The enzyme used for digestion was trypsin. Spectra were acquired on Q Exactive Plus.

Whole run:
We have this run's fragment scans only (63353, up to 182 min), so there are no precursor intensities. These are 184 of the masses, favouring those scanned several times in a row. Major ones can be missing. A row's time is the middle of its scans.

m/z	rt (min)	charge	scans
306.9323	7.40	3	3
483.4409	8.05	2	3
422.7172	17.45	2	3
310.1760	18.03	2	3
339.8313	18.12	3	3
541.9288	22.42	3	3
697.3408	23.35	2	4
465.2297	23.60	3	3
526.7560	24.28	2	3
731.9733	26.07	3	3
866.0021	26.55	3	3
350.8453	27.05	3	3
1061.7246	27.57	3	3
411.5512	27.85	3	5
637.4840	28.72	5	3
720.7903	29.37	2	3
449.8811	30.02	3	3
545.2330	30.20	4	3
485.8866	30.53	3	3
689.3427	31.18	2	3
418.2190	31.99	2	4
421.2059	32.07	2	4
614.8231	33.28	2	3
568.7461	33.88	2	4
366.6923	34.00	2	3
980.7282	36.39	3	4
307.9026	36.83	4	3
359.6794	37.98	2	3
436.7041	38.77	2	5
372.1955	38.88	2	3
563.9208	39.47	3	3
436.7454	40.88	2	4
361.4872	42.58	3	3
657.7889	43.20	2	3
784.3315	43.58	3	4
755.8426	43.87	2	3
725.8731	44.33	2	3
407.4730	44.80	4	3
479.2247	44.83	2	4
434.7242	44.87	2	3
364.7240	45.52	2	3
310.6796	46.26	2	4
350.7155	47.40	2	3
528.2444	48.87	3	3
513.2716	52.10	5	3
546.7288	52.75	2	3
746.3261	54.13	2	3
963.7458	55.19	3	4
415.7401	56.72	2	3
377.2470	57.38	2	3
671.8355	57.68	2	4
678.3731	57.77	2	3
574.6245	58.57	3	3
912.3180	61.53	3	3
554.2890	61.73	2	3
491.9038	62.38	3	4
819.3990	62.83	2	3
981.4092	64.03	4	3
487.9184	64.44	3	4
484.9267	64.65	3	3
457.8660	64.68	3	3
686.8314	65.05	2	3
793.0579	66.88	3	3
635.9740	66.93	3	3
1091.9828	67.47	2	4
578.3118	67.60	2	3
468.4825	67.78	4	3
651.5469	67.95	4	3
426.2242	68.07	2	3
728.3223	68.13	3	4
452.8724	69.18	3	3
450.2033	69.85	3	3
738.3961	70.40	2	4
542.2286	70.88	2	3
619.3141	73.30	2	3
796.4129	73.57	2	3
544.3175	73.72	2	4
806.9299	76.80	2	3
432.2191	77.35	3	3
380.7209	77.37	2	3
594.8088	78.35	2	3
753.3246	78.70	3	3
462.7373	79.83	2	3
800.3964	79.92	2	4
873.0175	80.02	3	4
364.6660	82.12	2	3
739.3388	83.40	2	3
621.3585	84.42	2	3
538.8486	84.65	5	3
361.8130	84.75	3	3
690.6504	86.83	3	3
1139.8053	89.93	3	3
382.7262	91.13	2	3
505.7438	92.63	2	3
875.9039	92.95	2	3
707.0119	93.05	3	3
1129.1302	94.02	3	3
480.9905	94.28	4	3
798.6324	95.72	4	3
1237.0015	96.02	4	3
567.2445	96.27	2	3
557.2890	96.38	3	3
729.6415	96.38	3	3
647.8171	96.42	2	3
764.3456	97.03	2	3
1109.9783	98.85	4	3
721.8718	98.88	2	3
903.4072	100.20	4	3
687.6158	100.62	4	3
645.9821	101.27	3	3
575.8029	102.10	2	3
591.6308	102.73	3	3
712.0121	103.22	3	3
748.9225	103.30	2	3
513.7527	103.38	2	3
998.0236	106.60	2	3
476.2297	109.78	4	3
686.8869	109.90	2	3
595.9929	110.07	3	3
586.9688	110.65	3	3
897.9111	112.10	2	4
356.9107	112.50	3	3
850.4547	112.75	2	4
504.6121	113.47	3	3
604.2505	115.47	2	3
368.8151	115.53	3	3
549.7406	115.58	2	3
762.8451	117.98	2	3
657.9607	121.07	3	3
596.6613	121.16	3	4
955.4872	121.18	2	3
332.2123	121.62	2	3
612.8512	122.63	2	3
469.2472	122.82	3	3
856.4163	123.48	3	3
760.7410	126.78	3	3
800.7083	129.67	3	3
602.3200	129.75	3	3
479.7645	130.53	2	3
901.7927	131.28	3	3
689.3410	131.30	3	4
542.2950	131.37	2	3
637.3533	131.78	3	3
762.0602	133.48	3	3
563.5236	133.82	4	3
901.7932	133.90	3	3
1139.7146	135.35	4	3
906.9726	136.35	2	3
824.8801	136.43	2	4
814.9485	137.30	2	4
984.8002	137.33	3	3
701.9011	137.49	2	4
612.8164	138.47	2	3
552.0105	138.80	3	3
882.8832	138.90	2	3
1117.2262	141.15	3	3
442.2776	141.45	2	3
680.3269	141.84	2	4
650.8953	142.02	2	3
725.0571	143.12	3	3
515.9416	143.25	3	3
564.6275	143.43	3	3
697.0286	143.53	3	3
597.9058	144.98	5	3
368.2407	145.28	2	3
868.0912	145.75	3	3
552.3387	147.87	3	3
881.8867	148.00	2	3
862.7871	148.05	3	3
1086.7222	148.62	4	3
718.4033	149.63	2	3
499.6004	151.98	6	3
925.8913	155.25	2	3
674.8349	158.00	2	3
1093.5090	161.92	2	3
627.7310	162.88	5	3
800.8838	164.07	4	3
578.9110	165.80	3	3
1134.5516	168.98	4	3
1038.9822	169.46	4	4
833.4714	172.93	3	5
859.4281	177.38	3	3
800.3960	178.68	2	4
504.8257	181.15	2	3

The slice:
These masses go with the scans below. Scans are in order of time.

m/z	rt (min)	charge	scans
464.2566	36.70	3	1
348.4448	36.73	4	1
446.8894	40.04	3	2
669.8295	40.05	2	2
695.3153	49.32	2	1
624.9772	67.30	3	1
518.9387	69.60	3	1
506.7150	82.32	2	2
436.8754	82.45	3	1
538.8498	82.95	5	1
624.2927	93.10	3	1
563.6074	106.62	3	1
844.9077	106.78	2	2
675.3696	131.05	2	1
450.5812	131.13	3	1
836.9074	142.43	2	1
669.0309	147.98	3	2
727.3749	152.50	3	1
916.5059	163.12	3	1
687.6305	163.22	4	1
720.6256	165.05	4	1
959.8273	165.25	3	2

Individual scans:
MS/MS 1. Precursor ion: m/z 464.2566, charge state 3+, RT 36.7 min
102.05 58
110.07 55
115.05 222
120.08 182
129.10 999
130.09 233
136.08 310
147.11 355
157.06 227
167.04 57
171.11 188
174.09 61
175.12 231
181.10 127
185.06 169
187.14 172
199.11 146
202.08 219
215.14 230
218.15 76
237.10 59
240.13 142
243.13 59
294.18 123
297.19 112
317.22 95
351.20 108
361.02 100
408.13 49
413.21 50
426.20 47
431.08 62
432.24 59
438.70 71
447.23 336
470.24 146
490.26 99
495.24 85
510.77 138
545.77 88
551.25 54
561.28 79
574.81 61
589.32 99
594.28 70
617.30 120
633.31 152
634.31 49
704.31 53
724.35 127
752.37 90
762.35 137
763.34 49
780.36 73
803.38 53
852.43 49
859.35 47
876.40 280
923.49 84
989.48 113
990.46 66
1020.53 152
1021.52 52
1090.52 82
Ions assigned:
147.11 → y1 +K
218.15 → y2 +A
317.22 → y3 +V
432.24 → y4 +D
561.28 → y5 +E
724.35 → y6 +Y
852.43 → y7 +K
923.49 → y8 +A
1020.53 → y9 +P
510.77 → y9^2+
574.81 → y10^2+ +K
243.13 → b2 +LE
129.10 → y1-18
130.09 → y1-17
215.14 → a2
297.19 → KPA internal
102.05 → imm(E)
136.08 → imm(Y)
Sequence: LEKPAKYEDVAK
Estimated confidence: 99%
Next best: n/a

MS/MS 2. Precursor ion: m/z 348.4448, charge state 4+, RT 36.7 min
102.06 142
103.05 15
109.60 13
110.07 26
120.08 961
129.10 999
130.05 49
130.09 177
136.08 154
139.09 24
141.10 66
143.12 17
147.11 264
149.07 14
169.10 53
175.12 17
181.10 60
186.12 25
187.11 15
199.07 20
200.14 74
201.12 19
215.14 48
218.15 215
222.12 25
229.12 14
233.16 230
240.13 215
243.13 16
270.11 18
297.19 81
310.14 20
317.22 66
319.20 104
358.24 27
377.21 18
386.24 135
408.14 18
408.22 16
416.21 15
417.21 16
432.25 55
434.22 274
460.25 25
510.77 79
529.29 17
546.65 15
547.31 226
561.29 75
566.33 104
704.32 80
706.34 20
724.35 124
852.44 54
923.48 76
Same neutral mass as scan 1, in a different charge state and at about the same time. Recurring here: that scan's y2, y3, y4, y5, y6, y7, y8 and y9^2+.
Ions assigned:
147.11 → y1 +K
218.15 → y2 +A
317.22 → y3 +V
432.25 → y4 +D
561.29 → y5 +E
724.35 → y6 +Y
852.44 → y7 +K
923.48 → y8 +A
510.77 → y9^2+ +P
243.13 → b2 +LE
129.10 → y1-18
130.09 → y1-17
200.14 → y2-18
201.12 → y2-17
706.34 → y6-18
215.14 → a2
297.19 → KPA internal
408.14 → YED internal
460.25 → PAKY internal
704.32 → PAKYED internal
102.06 → imm(E)
136.08 → imm(Y)
Sequence: LEKPAKYEDVAK
Estimated confidence: 99%
Next best: n/a

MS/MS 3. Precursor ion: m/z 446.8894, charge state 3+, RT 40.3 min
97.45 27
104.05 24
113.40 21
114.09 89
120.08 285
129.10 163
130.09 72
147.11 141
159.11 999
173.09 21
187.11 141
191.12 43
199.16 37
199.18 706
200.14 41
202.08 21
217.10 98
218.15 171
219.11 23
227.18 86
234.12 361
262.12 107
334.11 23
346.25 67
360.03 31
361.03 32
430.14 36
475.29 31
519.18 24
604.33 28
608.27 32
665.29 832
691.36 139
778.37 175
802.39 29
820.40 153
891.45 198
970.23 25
Ions assigned:
147.11 → y1 +K
346.25 → y3 +AK
475.29 → y4 +E
604.33 → y5 +E
691.36 → y6 +S
820.40 → y7 +E
891.45 → y8 +A
187.11 → b2 +SV
129.10 → y1-18
130.09 → y1-17
802.39 → y7-18
159.11 → a2
191.12 → FA-28 internal
200.14 → AK internal
219.11 → FA internal
234.12 → NF-28 internal
262.12 → NF internal
120.08 → imm(F)
Sequence: SVNFAESEEAKK
Estimated confidence: 98%
Next best: n/a

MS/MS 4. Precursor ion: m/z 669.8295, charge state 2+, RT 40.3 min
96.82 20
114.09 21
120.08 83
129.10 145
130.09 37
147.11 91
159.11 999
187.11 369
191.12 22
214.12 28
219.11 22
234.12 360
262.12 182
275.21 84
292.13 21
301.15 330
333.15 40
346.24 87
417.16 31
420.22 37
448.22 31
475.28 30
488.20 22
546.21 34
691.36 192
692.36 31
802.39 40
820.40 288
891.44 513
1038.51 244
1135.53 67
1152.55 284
The same neutral mass as scan 3, in a different charge state and at about the same time. Recurring here: scan 3's b2, y1, y3, y4, y6, y7 and y8.
Ions assigned:
147.11 → y1 +K
275.21 → y2 +K
346.24 → y3 +A
475.28 → y4 +E
691.36 → y6 +SE
820.40 → y7 +E
891.44 → y8 +A
1038.51 → y9 +F
1152.55 → y10 +N
187.11 → b2 +SV
301.15 → b3 +N
448.22 → b4 +F
129.10 → y1-18
130.09 → y1-17
802.39 → y7-18
1135.53 → y10-17
159.11 → a2
420.22 → a4
191.12 → FA-28 internal
214.12 → VN internal
219.11 → FA internal
234.12 → NF-28 internal
262.12 → NF internal
333.15 → NFA internal
417.16 → AESE internal
120.08 → imm(F)
Sequence: SVNFAESEEAKK
Estimated confidence: 99%
Next best: n/a

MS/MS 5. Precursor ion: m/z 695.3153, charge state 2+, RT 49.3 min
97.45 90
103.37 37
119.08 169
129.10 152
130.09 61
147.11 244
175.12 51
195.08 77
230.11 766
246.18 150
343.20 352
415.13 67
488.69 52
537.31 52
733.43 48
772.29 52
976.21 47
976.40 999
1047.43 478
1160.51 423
Ions assigned: no assignments
Sequence: no reliable match

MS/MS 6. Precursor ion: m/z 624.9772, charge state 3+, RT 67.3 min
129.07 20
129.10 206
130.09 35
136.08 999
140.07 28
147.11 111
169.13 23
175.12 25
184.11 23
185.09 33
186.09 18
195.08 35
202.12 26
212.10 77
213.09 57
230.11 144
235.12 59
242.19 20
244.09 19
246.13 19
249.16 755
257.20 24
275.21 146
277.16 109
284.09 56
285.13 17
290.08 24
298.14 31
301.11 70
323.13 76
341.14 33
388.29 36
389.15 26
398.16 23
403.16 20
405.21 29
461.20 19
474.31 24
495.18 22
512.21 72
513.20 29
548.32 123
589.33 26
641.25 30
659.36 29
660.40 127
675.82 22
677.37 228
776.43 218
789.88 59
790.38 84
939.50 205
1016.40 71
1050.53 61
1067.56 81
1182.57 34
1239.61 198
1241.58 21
Ions assigned:
147.11 → y1 +K
275.21 → y2 +K
388.29 → y3 +I
548.32 → y4 +C[Carbamidomethyl]
677.37 → y5 +E
776.43 → y6 +V
939.50 → y7 +Y
1067.56 → y8 +Q
1182.57 → y9 +D
1239.61 → y10 +G
277.16 → b2 +YI
405.21 → b3 +Q
129.10 → y1-18
130.09 → y1-17
257.20 → y2-18
659.36 → y5-18
1050.53 → y8-17
675.82 → y11-17^2+
789.88 → y13-18^2+
790.38 → y13-17^2+
249.16 → a2
186.09 → QG internal
202.12 → QT-28 internal
212.10 → QT-18 internal
230.11 → QT internal
242.19 → IK internal
244.09 → DQ internal
290.08 → EC[Carbamidomethyl] internal
301.11 → QGD internal
389.15 → VEC[Carbamidomethyl] internal
136.08 → imm(Y)
Sequence: YIQTQGDQYVEC[Carbamidomethyl]IKK
Estimated confidence: 99%
Next best: n/a

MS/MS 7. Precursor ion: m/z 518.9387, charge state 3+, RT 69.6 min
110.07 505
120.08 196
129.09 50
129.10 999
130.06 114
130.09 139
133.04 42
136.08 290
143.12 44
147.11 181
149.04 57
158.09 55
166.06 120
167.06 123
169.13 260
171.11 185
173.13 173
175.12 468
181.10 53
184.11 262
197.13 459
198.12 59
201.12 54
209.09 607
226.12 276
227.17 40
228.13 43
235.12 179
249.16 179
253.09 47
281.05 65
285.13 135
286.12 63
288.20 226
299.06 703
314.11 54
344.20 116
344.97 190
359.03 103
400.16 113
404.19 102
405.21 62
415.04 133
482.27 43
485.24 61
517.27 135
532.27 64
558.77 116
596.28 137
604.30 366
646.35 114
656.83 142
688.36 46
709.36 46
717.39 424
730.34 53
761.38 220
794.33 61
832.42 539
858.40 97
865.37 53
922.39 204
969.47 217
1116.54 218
Ions assigned:
175.12 → y1 +R
404.19 → y3 +ND
517.27 → y4 +L
604.30 → y5 +S
717.39 → y6 +L
832.42 → y7 +D
969.47 → y8 +H
485.24 → y8^2+
1116.54 → y9 +F
558.77 → y9^2+
656.83 → y11^2+ +PV
158.09 → y1-17
226.12 → b2-17
344.20 → PVF internal
400.16 → FHD internal
596.28 → PVFHD internal
709.36 → PVFHDL internal
110.07 → imm(H)
120.08 → imm(F)
Sequence: NKPVFHDLSLNDR
Estimated confidence: 99%
Next best: n/a

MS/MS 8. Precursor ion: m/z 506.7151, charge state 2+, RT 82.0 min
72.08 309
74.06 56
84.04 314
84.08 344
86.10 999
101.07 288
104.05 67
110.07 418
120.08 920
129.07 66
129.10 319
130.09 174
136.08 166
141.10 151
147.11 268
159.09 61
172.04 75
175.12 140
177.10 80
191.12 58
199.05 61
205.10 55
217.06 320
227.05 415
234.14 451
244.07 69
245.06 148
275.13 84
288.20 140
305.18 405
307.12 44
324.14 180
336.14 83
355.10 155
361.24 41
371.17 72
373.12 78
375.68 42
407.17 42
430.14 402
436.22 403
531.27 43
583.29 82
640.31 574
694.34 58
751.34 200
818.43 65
Ions assigned:
147.11 → y1 +K
234.14 → y2 +S
305.18 → y3 +A
436.22 → y4 +M
583.29 → y5 +F
640.31 → y6 +G
751.34 → y7 +Q[Ammonia-loss]
373.12 → b3 +C[Carbamidomethyl]TQ[Ammonia-loss]
430.14 → b4 +G
129.10 → y1-18
130.09 → y1-17
244.07 → b2-18
355.10 → b3-18
177.10 → GF-28 internal
205.10 → GF internal
336.14 → GFM internal
407.17 → GFMA internal
74.06 → imm(T)
84.08 → imm(K-17)
104.05 → imm(M)
120.08 → imm(F)
Sequence: C[Carbamidomethyl]TQ[Ammonia-loss]GFMASK
Estimated confidence: 55%
Next best: something else, probability 45%

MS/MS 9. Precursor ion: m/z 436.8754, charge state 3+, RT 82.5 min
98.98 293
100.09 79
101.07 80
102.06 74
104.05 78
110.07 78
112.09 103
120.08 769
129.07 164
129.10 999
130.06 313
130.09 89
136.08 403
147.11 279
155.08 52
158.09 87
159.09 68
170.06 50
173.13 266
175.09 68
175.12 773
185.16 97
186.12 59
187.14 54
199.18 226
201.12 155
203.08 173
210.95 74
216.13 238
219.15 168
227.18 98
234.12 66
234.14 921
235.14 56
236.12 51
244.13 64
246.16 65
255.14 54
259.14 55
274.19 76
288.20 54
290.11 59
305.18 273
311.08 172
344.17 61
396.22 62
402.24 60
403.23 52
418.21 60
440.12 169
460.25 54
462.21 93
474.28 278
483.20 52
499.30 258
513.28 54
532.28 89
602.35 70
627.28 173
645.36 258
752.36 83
Ions assigned: no assignments
Sequence: unidentified

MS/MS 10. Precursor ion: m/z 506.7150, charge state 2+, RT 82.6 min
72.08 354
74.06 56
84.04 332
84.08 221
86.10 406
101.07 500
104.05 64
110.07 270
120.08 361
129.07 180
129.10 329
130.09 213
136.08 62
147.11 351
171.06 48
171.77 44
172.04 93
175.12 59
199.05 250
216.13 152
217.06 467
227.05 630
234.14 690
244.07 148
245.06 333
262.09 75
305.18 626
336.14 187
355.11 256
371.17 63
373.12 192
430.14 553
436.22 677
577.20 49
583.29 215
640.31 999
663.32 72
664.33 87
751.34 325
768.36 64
Ions assigned:
147.11 → y1 +K
234.14 → y2 +S
305.18 → y3 +A
436.22 → y4 +M
583.29 → y5 +F
640.31 → y6 +G
768.36 → y7 +Q
245.06 → b2 +C[Pyro-carbamidomethyl]T
373.12 → b3 +Q
430.14 → b4 +G
577.20 → b5 +F
129.10 → y1-18
130.09 → y1-17
216.13 → y2-18
751.34 → y7-17
227.05 → b2-18
355.11 → b3-18
217.06 → a2
336.14 → GFM internal
74.06 → imm(T)
84.04 → imm(Q-17)
84.08 → imm(K-17)
101.07 → imm(Q)
104.05 → imm(M)
120.08 → imm(F)
Sequence: C[Pyro-carbamidomethyl]TQGFMASK
Estimated confidence: 75%
Next best: something else, probability 25%

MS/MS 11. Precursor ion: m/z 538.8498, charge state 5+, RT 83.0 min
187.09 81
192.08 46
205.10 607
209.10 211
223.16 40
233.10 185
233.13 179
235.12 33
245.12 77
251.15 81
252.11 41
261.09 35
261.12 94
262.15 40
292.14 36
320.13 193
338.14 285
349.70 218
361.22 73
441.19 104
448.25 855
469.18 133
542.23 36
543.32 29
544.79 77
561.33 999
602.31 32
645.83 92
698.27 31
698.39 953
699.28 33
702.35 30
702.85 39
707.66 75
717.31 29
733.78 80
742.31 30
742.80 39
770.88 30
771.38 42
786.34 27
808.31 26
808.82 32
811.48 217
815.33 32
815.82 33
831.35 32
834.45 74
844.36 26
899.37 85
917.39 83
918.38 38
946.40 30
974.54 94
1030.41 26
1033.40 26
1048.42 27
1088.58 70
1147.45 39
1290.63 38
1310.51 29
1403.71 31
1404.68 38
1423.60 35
Ions assigned: no assignments
Sequence: no confident match
Part of the spectrum fits: TMEAHPYSTMHNSNNYLHLSVSR, 5+, precursor 538.65. Ions: b2 233.10, y2 262.15, y3 361.22, y4 448.25, y5 561.33, y6 698.39, y7 811.48, b8 917.39, y8 974.54, y9 1088.58, y12 1403.71

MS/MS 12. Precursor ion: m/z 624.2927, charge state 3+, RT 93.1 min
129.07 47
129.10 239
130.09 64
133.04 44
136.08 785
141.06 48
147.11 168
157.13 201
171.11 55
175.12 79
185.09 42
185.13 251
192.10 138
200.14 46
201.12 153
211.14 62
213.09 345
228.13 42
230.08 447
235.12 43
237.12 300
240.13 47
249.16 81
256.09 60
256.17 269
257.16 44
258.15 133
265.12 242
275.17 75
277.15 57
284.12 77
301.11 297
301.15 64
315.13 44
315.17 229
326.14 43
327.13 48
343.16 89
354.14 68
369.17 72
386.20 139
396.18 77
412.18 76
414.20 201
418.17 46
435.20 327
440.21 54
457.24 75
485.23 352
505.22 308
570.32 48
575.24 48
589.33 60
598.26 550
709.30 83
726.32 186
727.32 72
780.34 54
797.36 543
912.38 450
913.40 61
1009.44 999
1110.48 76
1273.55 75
Ions assigned:
147.11 → y1 +K
275.17 → y2 +Q
435.20 → y3 +C[Carbamidomethyl]
726.32 → y5 +QY
797.36 → y6 +A
912.38 → y7 +D
1009.44 → y8 +P
505.22 → y8^2+
1110.48 → y9 +T
1273.55 → y10 +Y
230.08 → b3 +GGD
343.16 → b4 +L
414.20 → b5 +A
485.23 → b6 +A
129.10 → y1-18
130.09 → y1-17
257.16 → y2-18
258.15 → y2-17
418.17 → y3-17
709.30 → y5-17
780.34 → y6-17
396.18 → b5-18
315.17 → a4
386.20 → a5
457.24 → a6
157.13 → LA-28 internal
185.09 → PD-28 internal
185.13 → LA internal
213.09 → PD internal
237.12 → YT-28 internal
249.16 → IY-28 internal
256.17 → LAA internal
265.12 → YT internal
277.15 → IY internal
284.12 → PDA internal
412.18 → PDAQ internal
575.24 → PDAQY internal
133.04 → imm(C(cam))
136.08 → imm(Y)
Sequence: GGDLAAIYTPDAQYC[Carbamidomethyl]QK
Estimated confidence: 99%
Next best: n/a

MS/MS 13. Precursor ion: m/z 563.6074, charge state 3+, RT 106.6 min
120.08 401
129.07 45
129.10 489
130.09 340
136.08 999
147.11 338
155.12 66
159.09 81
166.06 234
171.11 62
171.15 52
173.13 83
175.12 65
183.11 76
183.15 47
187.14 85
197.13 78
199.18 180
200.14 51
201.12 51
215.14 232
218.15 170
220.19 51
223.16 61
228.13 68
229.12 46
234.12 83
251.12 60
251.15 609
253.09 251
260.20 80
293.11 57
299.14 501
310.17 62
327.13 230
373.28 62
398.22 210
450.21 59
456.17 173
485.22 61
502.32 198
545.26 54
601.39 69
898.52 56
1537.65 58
Ions assigned:
147.11 → y1 +K
260.20 → y2 +I
373.28 → y3 +L
187.14 → y3^2+
502.32 → y4 +E
601.39 → y5 +V
327.13 → b2 +YY
456.17 → b3 +E
129.10 → y1-18
130.09 → y1-17
299.14 → a2
201.12 → VE-28 internal
229.12 → VE internal
293.11 → YE internal
136.08 → imm(Y)
Sequence: YYEIEENM[Oxidation]VELIK
Estimated confidence: 99%
Next best: n/a

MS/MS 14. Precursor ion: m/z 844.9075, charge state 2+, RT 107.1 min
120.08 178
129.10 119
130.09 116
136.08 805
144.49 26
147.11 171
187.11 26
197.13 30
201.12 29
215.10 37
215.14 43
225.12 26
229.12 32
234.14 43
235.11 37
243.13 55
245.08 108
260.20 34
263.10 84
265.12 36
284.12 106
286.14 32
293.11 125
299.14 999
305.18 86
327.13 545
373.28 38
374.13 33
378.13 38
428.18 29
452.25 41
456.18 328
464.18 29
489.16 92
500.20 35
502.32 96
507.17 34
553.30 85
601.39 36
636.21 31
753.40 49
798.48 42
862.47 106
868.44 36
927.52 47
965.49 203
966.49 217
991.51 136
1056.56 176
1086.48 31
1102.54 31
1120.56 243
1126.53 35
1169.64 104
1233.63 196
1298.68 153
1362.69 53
The same neutral mass as scan 13, in a different charge state. Recurring here: scan 13's b2, b3, y1, y2, y3, y4 and y5.
Ions assigned:
147.11 → y1 +K
260.20 → y2 +I
373.28 → y3 +L
502.32 → y4 +E
601.39 → y5 +V
862.47 → y7 +NM[Oxidation]
991.51 → y8 +E
1120.56 → y9 +E
1233.63 → y10 +I
1362.69 → y11 +E
327.13 → b2 +YY
456.18 → b3 +E
129.10 → y1-18
130.09 → y1-17
798.48 → y7-64
927.52 → y8-64
1056.56 → y9-64
1102.54 → y9-18
1169.64 → y10-64
1298.68 → y11-64
299.14 → a2
428.18 → a3
201.12 → VE-28 internal
215.14 → EI-28 internal
225.12 → EI-18 internal
229.12 → VE internal
243.13 → EI internal
265.12 → YE-28 internal
293.11 → YE internal
136.08 → imm(Y)
Sequence: YYEIEENM[Oxidation]VELIK
Estimated confidence: 99%
Next best: n/a
Probable second peptide in the scan: EDFDVEPADSEGNC[Carbamidomethyl]PDSLTFASK, 3+, precursor 844.02. Ions: y2 234.14, b2 245.08, y3 305.18, y4 452.25, b4 507.17, y5 553.30, y8 868.44, y9 965.49

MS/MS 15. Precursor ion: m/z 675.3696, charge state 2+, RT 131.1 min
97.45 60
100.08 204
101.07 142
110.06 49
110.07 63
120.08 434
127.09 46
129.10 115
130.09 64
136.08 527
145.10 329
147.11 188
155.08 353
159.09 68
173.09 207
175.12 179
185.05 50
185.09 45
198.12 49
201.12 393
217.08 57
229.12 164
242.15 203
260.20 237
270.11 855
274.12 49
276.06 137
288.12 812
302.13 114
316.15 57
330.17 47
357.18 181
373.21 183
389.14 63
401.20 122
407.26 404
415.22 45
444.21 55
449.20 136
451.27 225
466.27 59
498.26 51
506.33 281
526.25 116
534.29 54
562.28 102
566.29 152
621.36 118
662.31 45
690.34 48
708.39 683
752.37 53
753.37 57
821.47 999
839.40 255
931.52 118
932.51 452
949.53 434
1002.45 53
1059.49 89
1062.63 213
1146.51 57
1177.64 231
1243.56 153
Ions assigned:
147.11 → y1 +K
260.20 → y2 +L
407.26 → y3 +F
506.33 → y4 +V
621.36 → y5 +D
708.39 → y6 +S
821.47 → y7 +L
949.53 → y8 +Q
1177.64 → y10 +DL
173.09 → b2 +AT
288.12 → b3 +D
401.20 → b4 +L
129.10 → y1-18
130.09 → y1-17
931.52 → y8-18
932.51 → y8-17
466.27 → y8-18^2+
155.08 → b2-18
270.11 → b3-18
145.10 → a2
373.21 → a4
201.12 → LS internal
217.08 → TD internal
229.12 → DL internal
242.15 → LQ internal
302.13 → SDV internal
316.15 → LSD internal
330.17 → TDL internal
357.18 → DLQ internal
415.22 → LSDV internal
444.21 → QLSD internal
449.20 → SDVF internal
101.07 → imm(Q)
120.08 → imm(F)
Sequence: ATDLQLSDVFLK
Estimated confidence: 99%
Next best: n/a

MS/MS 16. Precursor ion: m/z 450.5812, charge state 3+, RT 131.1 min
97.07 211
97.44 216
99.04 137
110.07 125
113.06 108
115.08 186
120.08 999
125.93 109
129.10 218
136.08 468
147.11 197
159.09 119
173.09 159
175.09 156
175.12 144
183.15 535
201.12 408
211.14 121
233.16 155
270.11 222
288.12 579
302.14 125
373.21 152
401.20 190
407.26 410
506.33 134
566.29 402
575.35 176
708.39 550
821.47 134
Same neutral mass as scan 15, at another charge and at about the same time. The peaks in common include that scan's b2, b3, b4, y1, y3, y4, y6 and y7.
Ions assigned:
147.11 → y1 +K
407.26 → y3 +FL
506.33 → y4 +V
708.39 → y6 +SD
821.47 → y7 +L
173.09 → b2 +AT
288.12 → b3 +D
401.20 → b4 +L
129.10 → y1-18
270.11 → b3-18
373.21 → a4
201.12 → LS internal
302.14 → SDV internal
120.08 → imm(F)
Sequence: ATDLQLSDVFLK
Estimated confidence: 99%
Next best: n/a

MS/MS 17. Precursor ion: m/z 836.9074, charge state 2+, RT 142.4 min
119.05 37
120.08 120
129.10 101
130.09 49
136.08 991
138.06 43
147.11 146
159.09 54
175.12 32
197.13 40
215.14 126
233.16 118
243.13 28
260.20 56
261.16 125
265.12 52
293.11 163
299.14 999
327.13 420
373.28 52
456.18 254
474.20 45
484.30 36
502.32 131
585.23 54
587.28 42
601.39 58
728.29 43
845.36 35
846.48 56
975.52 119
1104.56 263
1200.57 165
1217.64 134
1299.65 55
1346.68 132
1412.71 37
Relative to scan 13, this peptide measures about 16.00 Da lighter. Recurring here: scan 13's b2, b3, y1, y2, y3, y4 and y5.
Ions assigned:
147.11 → y1 +K
260.20 → y2 +I
373.28 → y3 +L
502.32 → y4 +E
601.39 → y5 +V
846.48 → y7 +NM
975.52 → y8 +E
1104.56 → y9 +E
1217.64 → y10 +I
1346.68 → y11 +E
327.13 → b2 +YY
456.18 → b3 +E
129.10 → y1-18
130.09 → y1-17
299.14 → a2
215.14 → EI-28 internal
243.13 → EI internal
265.12 → YE-28 internal
293.11 → YE internal
474.20 → ENMV internal
136.08 → imm(Y)
Sequence: YYEIEENMVELIK
Estimated confidence: 99%
Next best: n/a

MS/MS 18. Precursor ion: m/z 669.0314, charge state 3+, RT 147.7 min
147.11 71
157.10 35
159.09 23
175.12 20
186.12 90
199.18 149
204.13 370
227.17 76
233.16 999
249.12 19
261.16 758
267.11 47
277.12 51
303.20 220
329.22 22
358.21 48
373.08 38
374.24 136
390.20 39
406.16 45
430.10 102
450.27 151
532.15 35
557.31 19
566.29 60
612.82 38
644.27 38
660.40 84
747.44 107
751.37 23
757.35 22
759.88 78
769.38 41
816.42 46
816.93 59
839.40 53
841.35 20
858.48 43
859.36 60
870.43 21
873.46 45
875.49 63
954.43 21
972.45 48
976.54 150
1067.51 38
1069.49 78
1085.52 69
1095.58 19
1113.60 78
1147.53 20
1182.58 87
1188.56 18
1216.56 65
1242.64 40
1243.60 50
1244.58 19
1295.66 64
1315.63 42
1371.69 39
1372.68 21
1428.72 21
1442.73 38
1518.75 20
Ions assigned:
147.11 → y1 +K
204.13 → y2 +G
303.20 → y3 +V
450.27 → y4 +F
660.40 → y6 +PI
747.44 → y7 +S
875.49 → y8 +Q
976.54 → y9 +T
1113.60 → y10 +H
557.31 → y10^2+
1242.64 → y11 +E
1371.69 → y12 +E
1518.75 → y13 +F
759.88 → y13^2+
816.42 → y14^2+ +I
261.16 → b2 +LF
374.24 → b3 +I
1442.73 → b12
186.12 → y2-18
858.48 → y8-17
612.82 → y11-18^2+
751.37 → y13-17^2+
233.16 → a2
157.10 → VG internal
199.18 → II-28 internal
227.17 → II internal
249.12 → FE-28 internal
267.11 → EH internal
277.12 → FE internal
358.21 → PIF internal
390.20 → IFE internal
406.16 → FEE internal
816.93 → y14^2+ M+1
Sequence: LFIIFEEHTQSPIFVGK
Estimated confidence: 50%
Next best: LFIIFEEHTQSPLFVGK, probability 50%

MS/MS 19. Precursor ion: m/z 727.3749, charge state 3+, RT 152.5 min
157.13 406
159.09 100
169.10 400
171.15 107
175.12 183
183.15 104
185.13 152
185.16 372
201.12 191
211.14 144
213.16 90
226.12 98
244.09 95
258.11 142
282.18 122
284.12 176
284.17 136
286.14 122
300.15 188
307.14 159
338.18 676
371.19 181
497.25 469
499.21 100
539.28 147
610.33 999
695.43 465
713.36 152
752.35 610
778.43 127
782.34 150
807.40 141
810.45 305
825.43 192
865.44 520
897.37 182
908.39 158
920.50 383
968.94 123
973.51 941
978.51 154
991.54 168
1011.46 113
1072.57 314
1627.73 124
Ions assigned:
175.12 → y1 +R
695.43 → y5
810.45 → y6 +D
973.51 → y7 +Y
1072.57 → y8 +V
497.25 → b4
610.33 → b5 +I
778.43 → b7 +PA
865.44 → b8 +S
282.18 → IPA internal
Sequence: RQPDIPASNEVYDFIIFR
Estimated confidence: 99%
Next best: n/a

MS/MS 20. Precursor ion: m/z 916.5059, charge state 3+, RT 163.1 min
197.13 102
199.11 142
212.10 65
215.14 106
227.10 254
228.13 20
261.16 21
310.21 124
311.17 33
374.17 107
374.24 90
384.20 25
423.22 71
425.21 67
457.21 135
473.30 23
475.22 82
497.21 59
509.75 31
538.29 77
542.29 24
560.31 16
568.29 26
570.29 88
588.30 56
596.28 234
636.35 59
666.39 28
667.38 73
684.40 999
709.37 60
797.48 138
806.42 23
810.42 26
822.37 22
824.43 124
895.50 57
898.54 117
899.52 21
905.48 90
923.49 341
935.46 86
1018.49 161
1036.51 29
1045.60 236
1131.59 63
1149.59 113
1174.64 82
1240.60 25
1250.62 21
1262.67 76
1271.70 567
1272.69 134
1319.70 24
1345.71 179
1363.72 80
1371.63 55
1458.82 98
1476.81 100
Ions assigned:
374.24 → y3 +NLK
473.30 → y4 +V
684.40 → y6 +PN
797.48 → y7 +I
898.54 → y8 +T
1045.60 → y9 +F
1174.64 → y10 +E
1271.70 → y11 +P
636.35 → y11^2+
215.14 → b2 +LT
824.43 → b7
923.49 → b8 +V
1149.59 → b10 +PE
1262.67 → b11 +I
1363.72 → b12 +T
1476.81 → b13 +I
667.38 → y6-17
197.13 → b2-18
310.21 → b3-18
806.42 → b7-18
905.48 → b8-18
1131.59 → b10-18
1345.71 → b12-18
895.50 → a8
199.11 → PE-28 internal
212.10 → PN internal
227.10 → PE internal
228.13 → NL internal
311.17 → PNV internal
374.17 → PEF internal
384.20 → FHV internal
425.21 → PNVN internal
475.22 → PEFT internal
497.21 → PDFH internal
538.29 → PNVNL internal
588.30 → PEFTI internal
596.28 → PDFHV internal
Sequence: LTLPDFHVPEITIPEFTIPNVNLK
Estimated confidence: 99%
Next best: n/a

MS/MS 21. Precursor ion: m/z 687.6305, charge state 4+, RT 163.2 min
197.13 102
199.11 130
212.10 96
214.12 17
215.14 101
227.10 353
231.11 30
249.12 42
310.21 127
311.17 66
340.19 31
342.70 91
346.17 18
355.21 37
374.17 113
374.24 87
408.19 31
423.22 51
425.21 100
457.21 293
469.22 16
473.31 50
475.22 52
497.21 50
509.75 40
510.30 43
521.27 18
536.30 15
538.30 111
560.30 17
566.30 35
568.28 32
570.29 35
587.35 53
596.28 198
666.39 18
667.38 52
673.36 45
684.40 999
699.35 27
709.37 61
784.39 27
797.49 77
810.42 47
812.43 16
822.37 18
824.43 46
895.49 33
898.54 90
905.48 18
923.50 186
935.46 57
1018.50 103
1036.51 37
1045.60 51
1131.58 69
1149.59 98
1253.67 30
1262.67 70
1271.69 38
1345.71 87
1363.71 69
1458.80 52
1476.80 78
The same neutral mass as scan 20, in a different charge state and at about the same time. Recurring here: that scan's b13, y3, y4, y6, y7, y8, y9 and y11.
Ions assigned:
374.24 → y3 +NLK
473.31 → y4 +V
587.35 → y5 +N
684.40 → y6 +P
342.70 → y6^2+
797.49 → y7 +I
898.54 → y8 +T
1045.60 → y9 +F
1271.69 → y11 +PE
215.14 → b2 +LT
824.43 → b7
923.50 → b8 +V
1149.59 → b10 +PE
1262.67 → b11 +I
1363.71 → b12 +T
1476.80 → b13 +I
667.38 → y6-17
197.13 → b2-18
310.21 → b3-18
905.48 → b8-18
1131.58 → b10-18
566.30 → b10-18^2+
1345.71 → b12-18
673.36 → b12-18^2+
1458.80 → b13-18
199.11 → PE-28 internal
212.10 → PN internal
214.12 → NV internal
227.10 → PE internal
231.11 → FT-18 internal
249.12 → FT internal
311.17 → PNV internal
340.19 → PEI internal
374.17 → PEF internal
425.21 → PNVN internal
475.22 → PEFT internal
497.21 → PDFH internal
538.30 → PNVNL internal
596.28 → PDFHV internal
Sequence: LTLPDFHVPEITIPEFTIPNVNLK
Estimated confidence: 99%
Next best: n/a

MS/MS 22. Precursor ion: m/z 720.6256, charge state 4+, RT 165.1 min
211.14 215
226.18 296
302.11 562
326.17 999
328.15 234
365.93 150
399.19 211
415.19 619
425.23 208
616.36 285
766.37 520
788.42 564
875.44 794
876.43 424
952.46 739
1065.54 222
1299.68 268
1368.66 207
Ions assigned:
616.36 → y6
788.42 → y8 +GD
875.44 → y9 +S
1299.68 → y13
766.37 → b6
952.46 → b7 +W
1065.54 → b8 +I
211.14 → PL internal
302.11 → WD internal
326.17 → PLD internal
328.15 → PET internal
415.19 → IWD internal
Sequence: KYFPETWIWDLVPLDVSGDGELAVK via the M+2 peak
Estimated confidence: 90%
Next best: n/a

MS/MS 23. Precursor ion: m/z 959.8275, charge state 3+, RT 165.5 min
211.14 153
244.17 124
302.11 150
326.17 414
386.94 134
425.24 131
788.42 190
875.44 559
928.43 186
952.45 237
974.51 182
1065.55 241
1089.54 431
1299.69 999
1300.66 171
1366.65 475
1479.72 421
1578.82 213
Ions assigned:
788.42 → y8
875.44 → y9 +S
974.51 → y10 +V
1089.54 → y11 +D
1299.69 → y13 +PL
952.45 → b7
1065.55 → b8 +I
1366.65 → b10 +WD
1479.72 → b11 +L
1578.82 → b12 +V
211.14 → PL internal
326.17 → PLD internal
Sequence: KYFPETWIWDLVPLDVSGDGELAVK
Estimated confidence: 90%
Next best: n/a

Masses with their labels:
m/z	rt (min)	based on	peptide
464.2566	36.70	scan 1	LEKPAKYEDVAK
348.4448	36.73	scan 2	LEKPAKYEDVAK
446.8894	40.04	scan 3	SVNFAESEEAKK
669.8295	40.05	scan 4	SVNFAESEEAKK
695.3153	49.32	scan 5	unknown
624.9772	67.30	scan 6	YIQTQGDQYVEC[Carbamidomethyl]IKK
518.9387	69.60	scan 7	NKPVFHDLSLNDR
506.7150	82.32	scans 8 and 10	C[Pyro-carbamidomethyl]TQGFMASK (uncertain)
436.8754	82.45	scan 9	unknown
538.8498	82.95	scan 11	unknown
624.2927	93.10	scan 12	GGDLAAIYTPDAQYC[Carbamidomethyl]QK
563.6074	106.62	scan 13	YYEIEENM[Oxidation]VELIK
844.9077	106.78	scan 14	YYEIEENM[Oxidation]VELIK
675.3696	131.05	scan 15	ATDLQLSDVFLK
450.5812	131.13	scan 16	ATDLQLSDVFLK
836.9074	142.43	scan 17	YYEIEENMVELIK
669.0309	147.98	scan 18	LFIIFEEHTQSPIFVGK (I or L uncertain)
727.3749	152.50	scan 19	RQPDIPASNEVYDFIIFR
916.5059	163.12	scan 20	LTLPDFHVPEITIPEFTIPNVNLK
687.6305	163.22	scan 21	LTLPDFHVPEITIPEFTIPNVNLK
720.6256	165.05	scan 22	KYFPETWIWDLVPLDVSGDGELAVK via the M+2 peak
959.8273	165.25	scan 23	KYFPETWIWDLVPLDVSGDGELAVK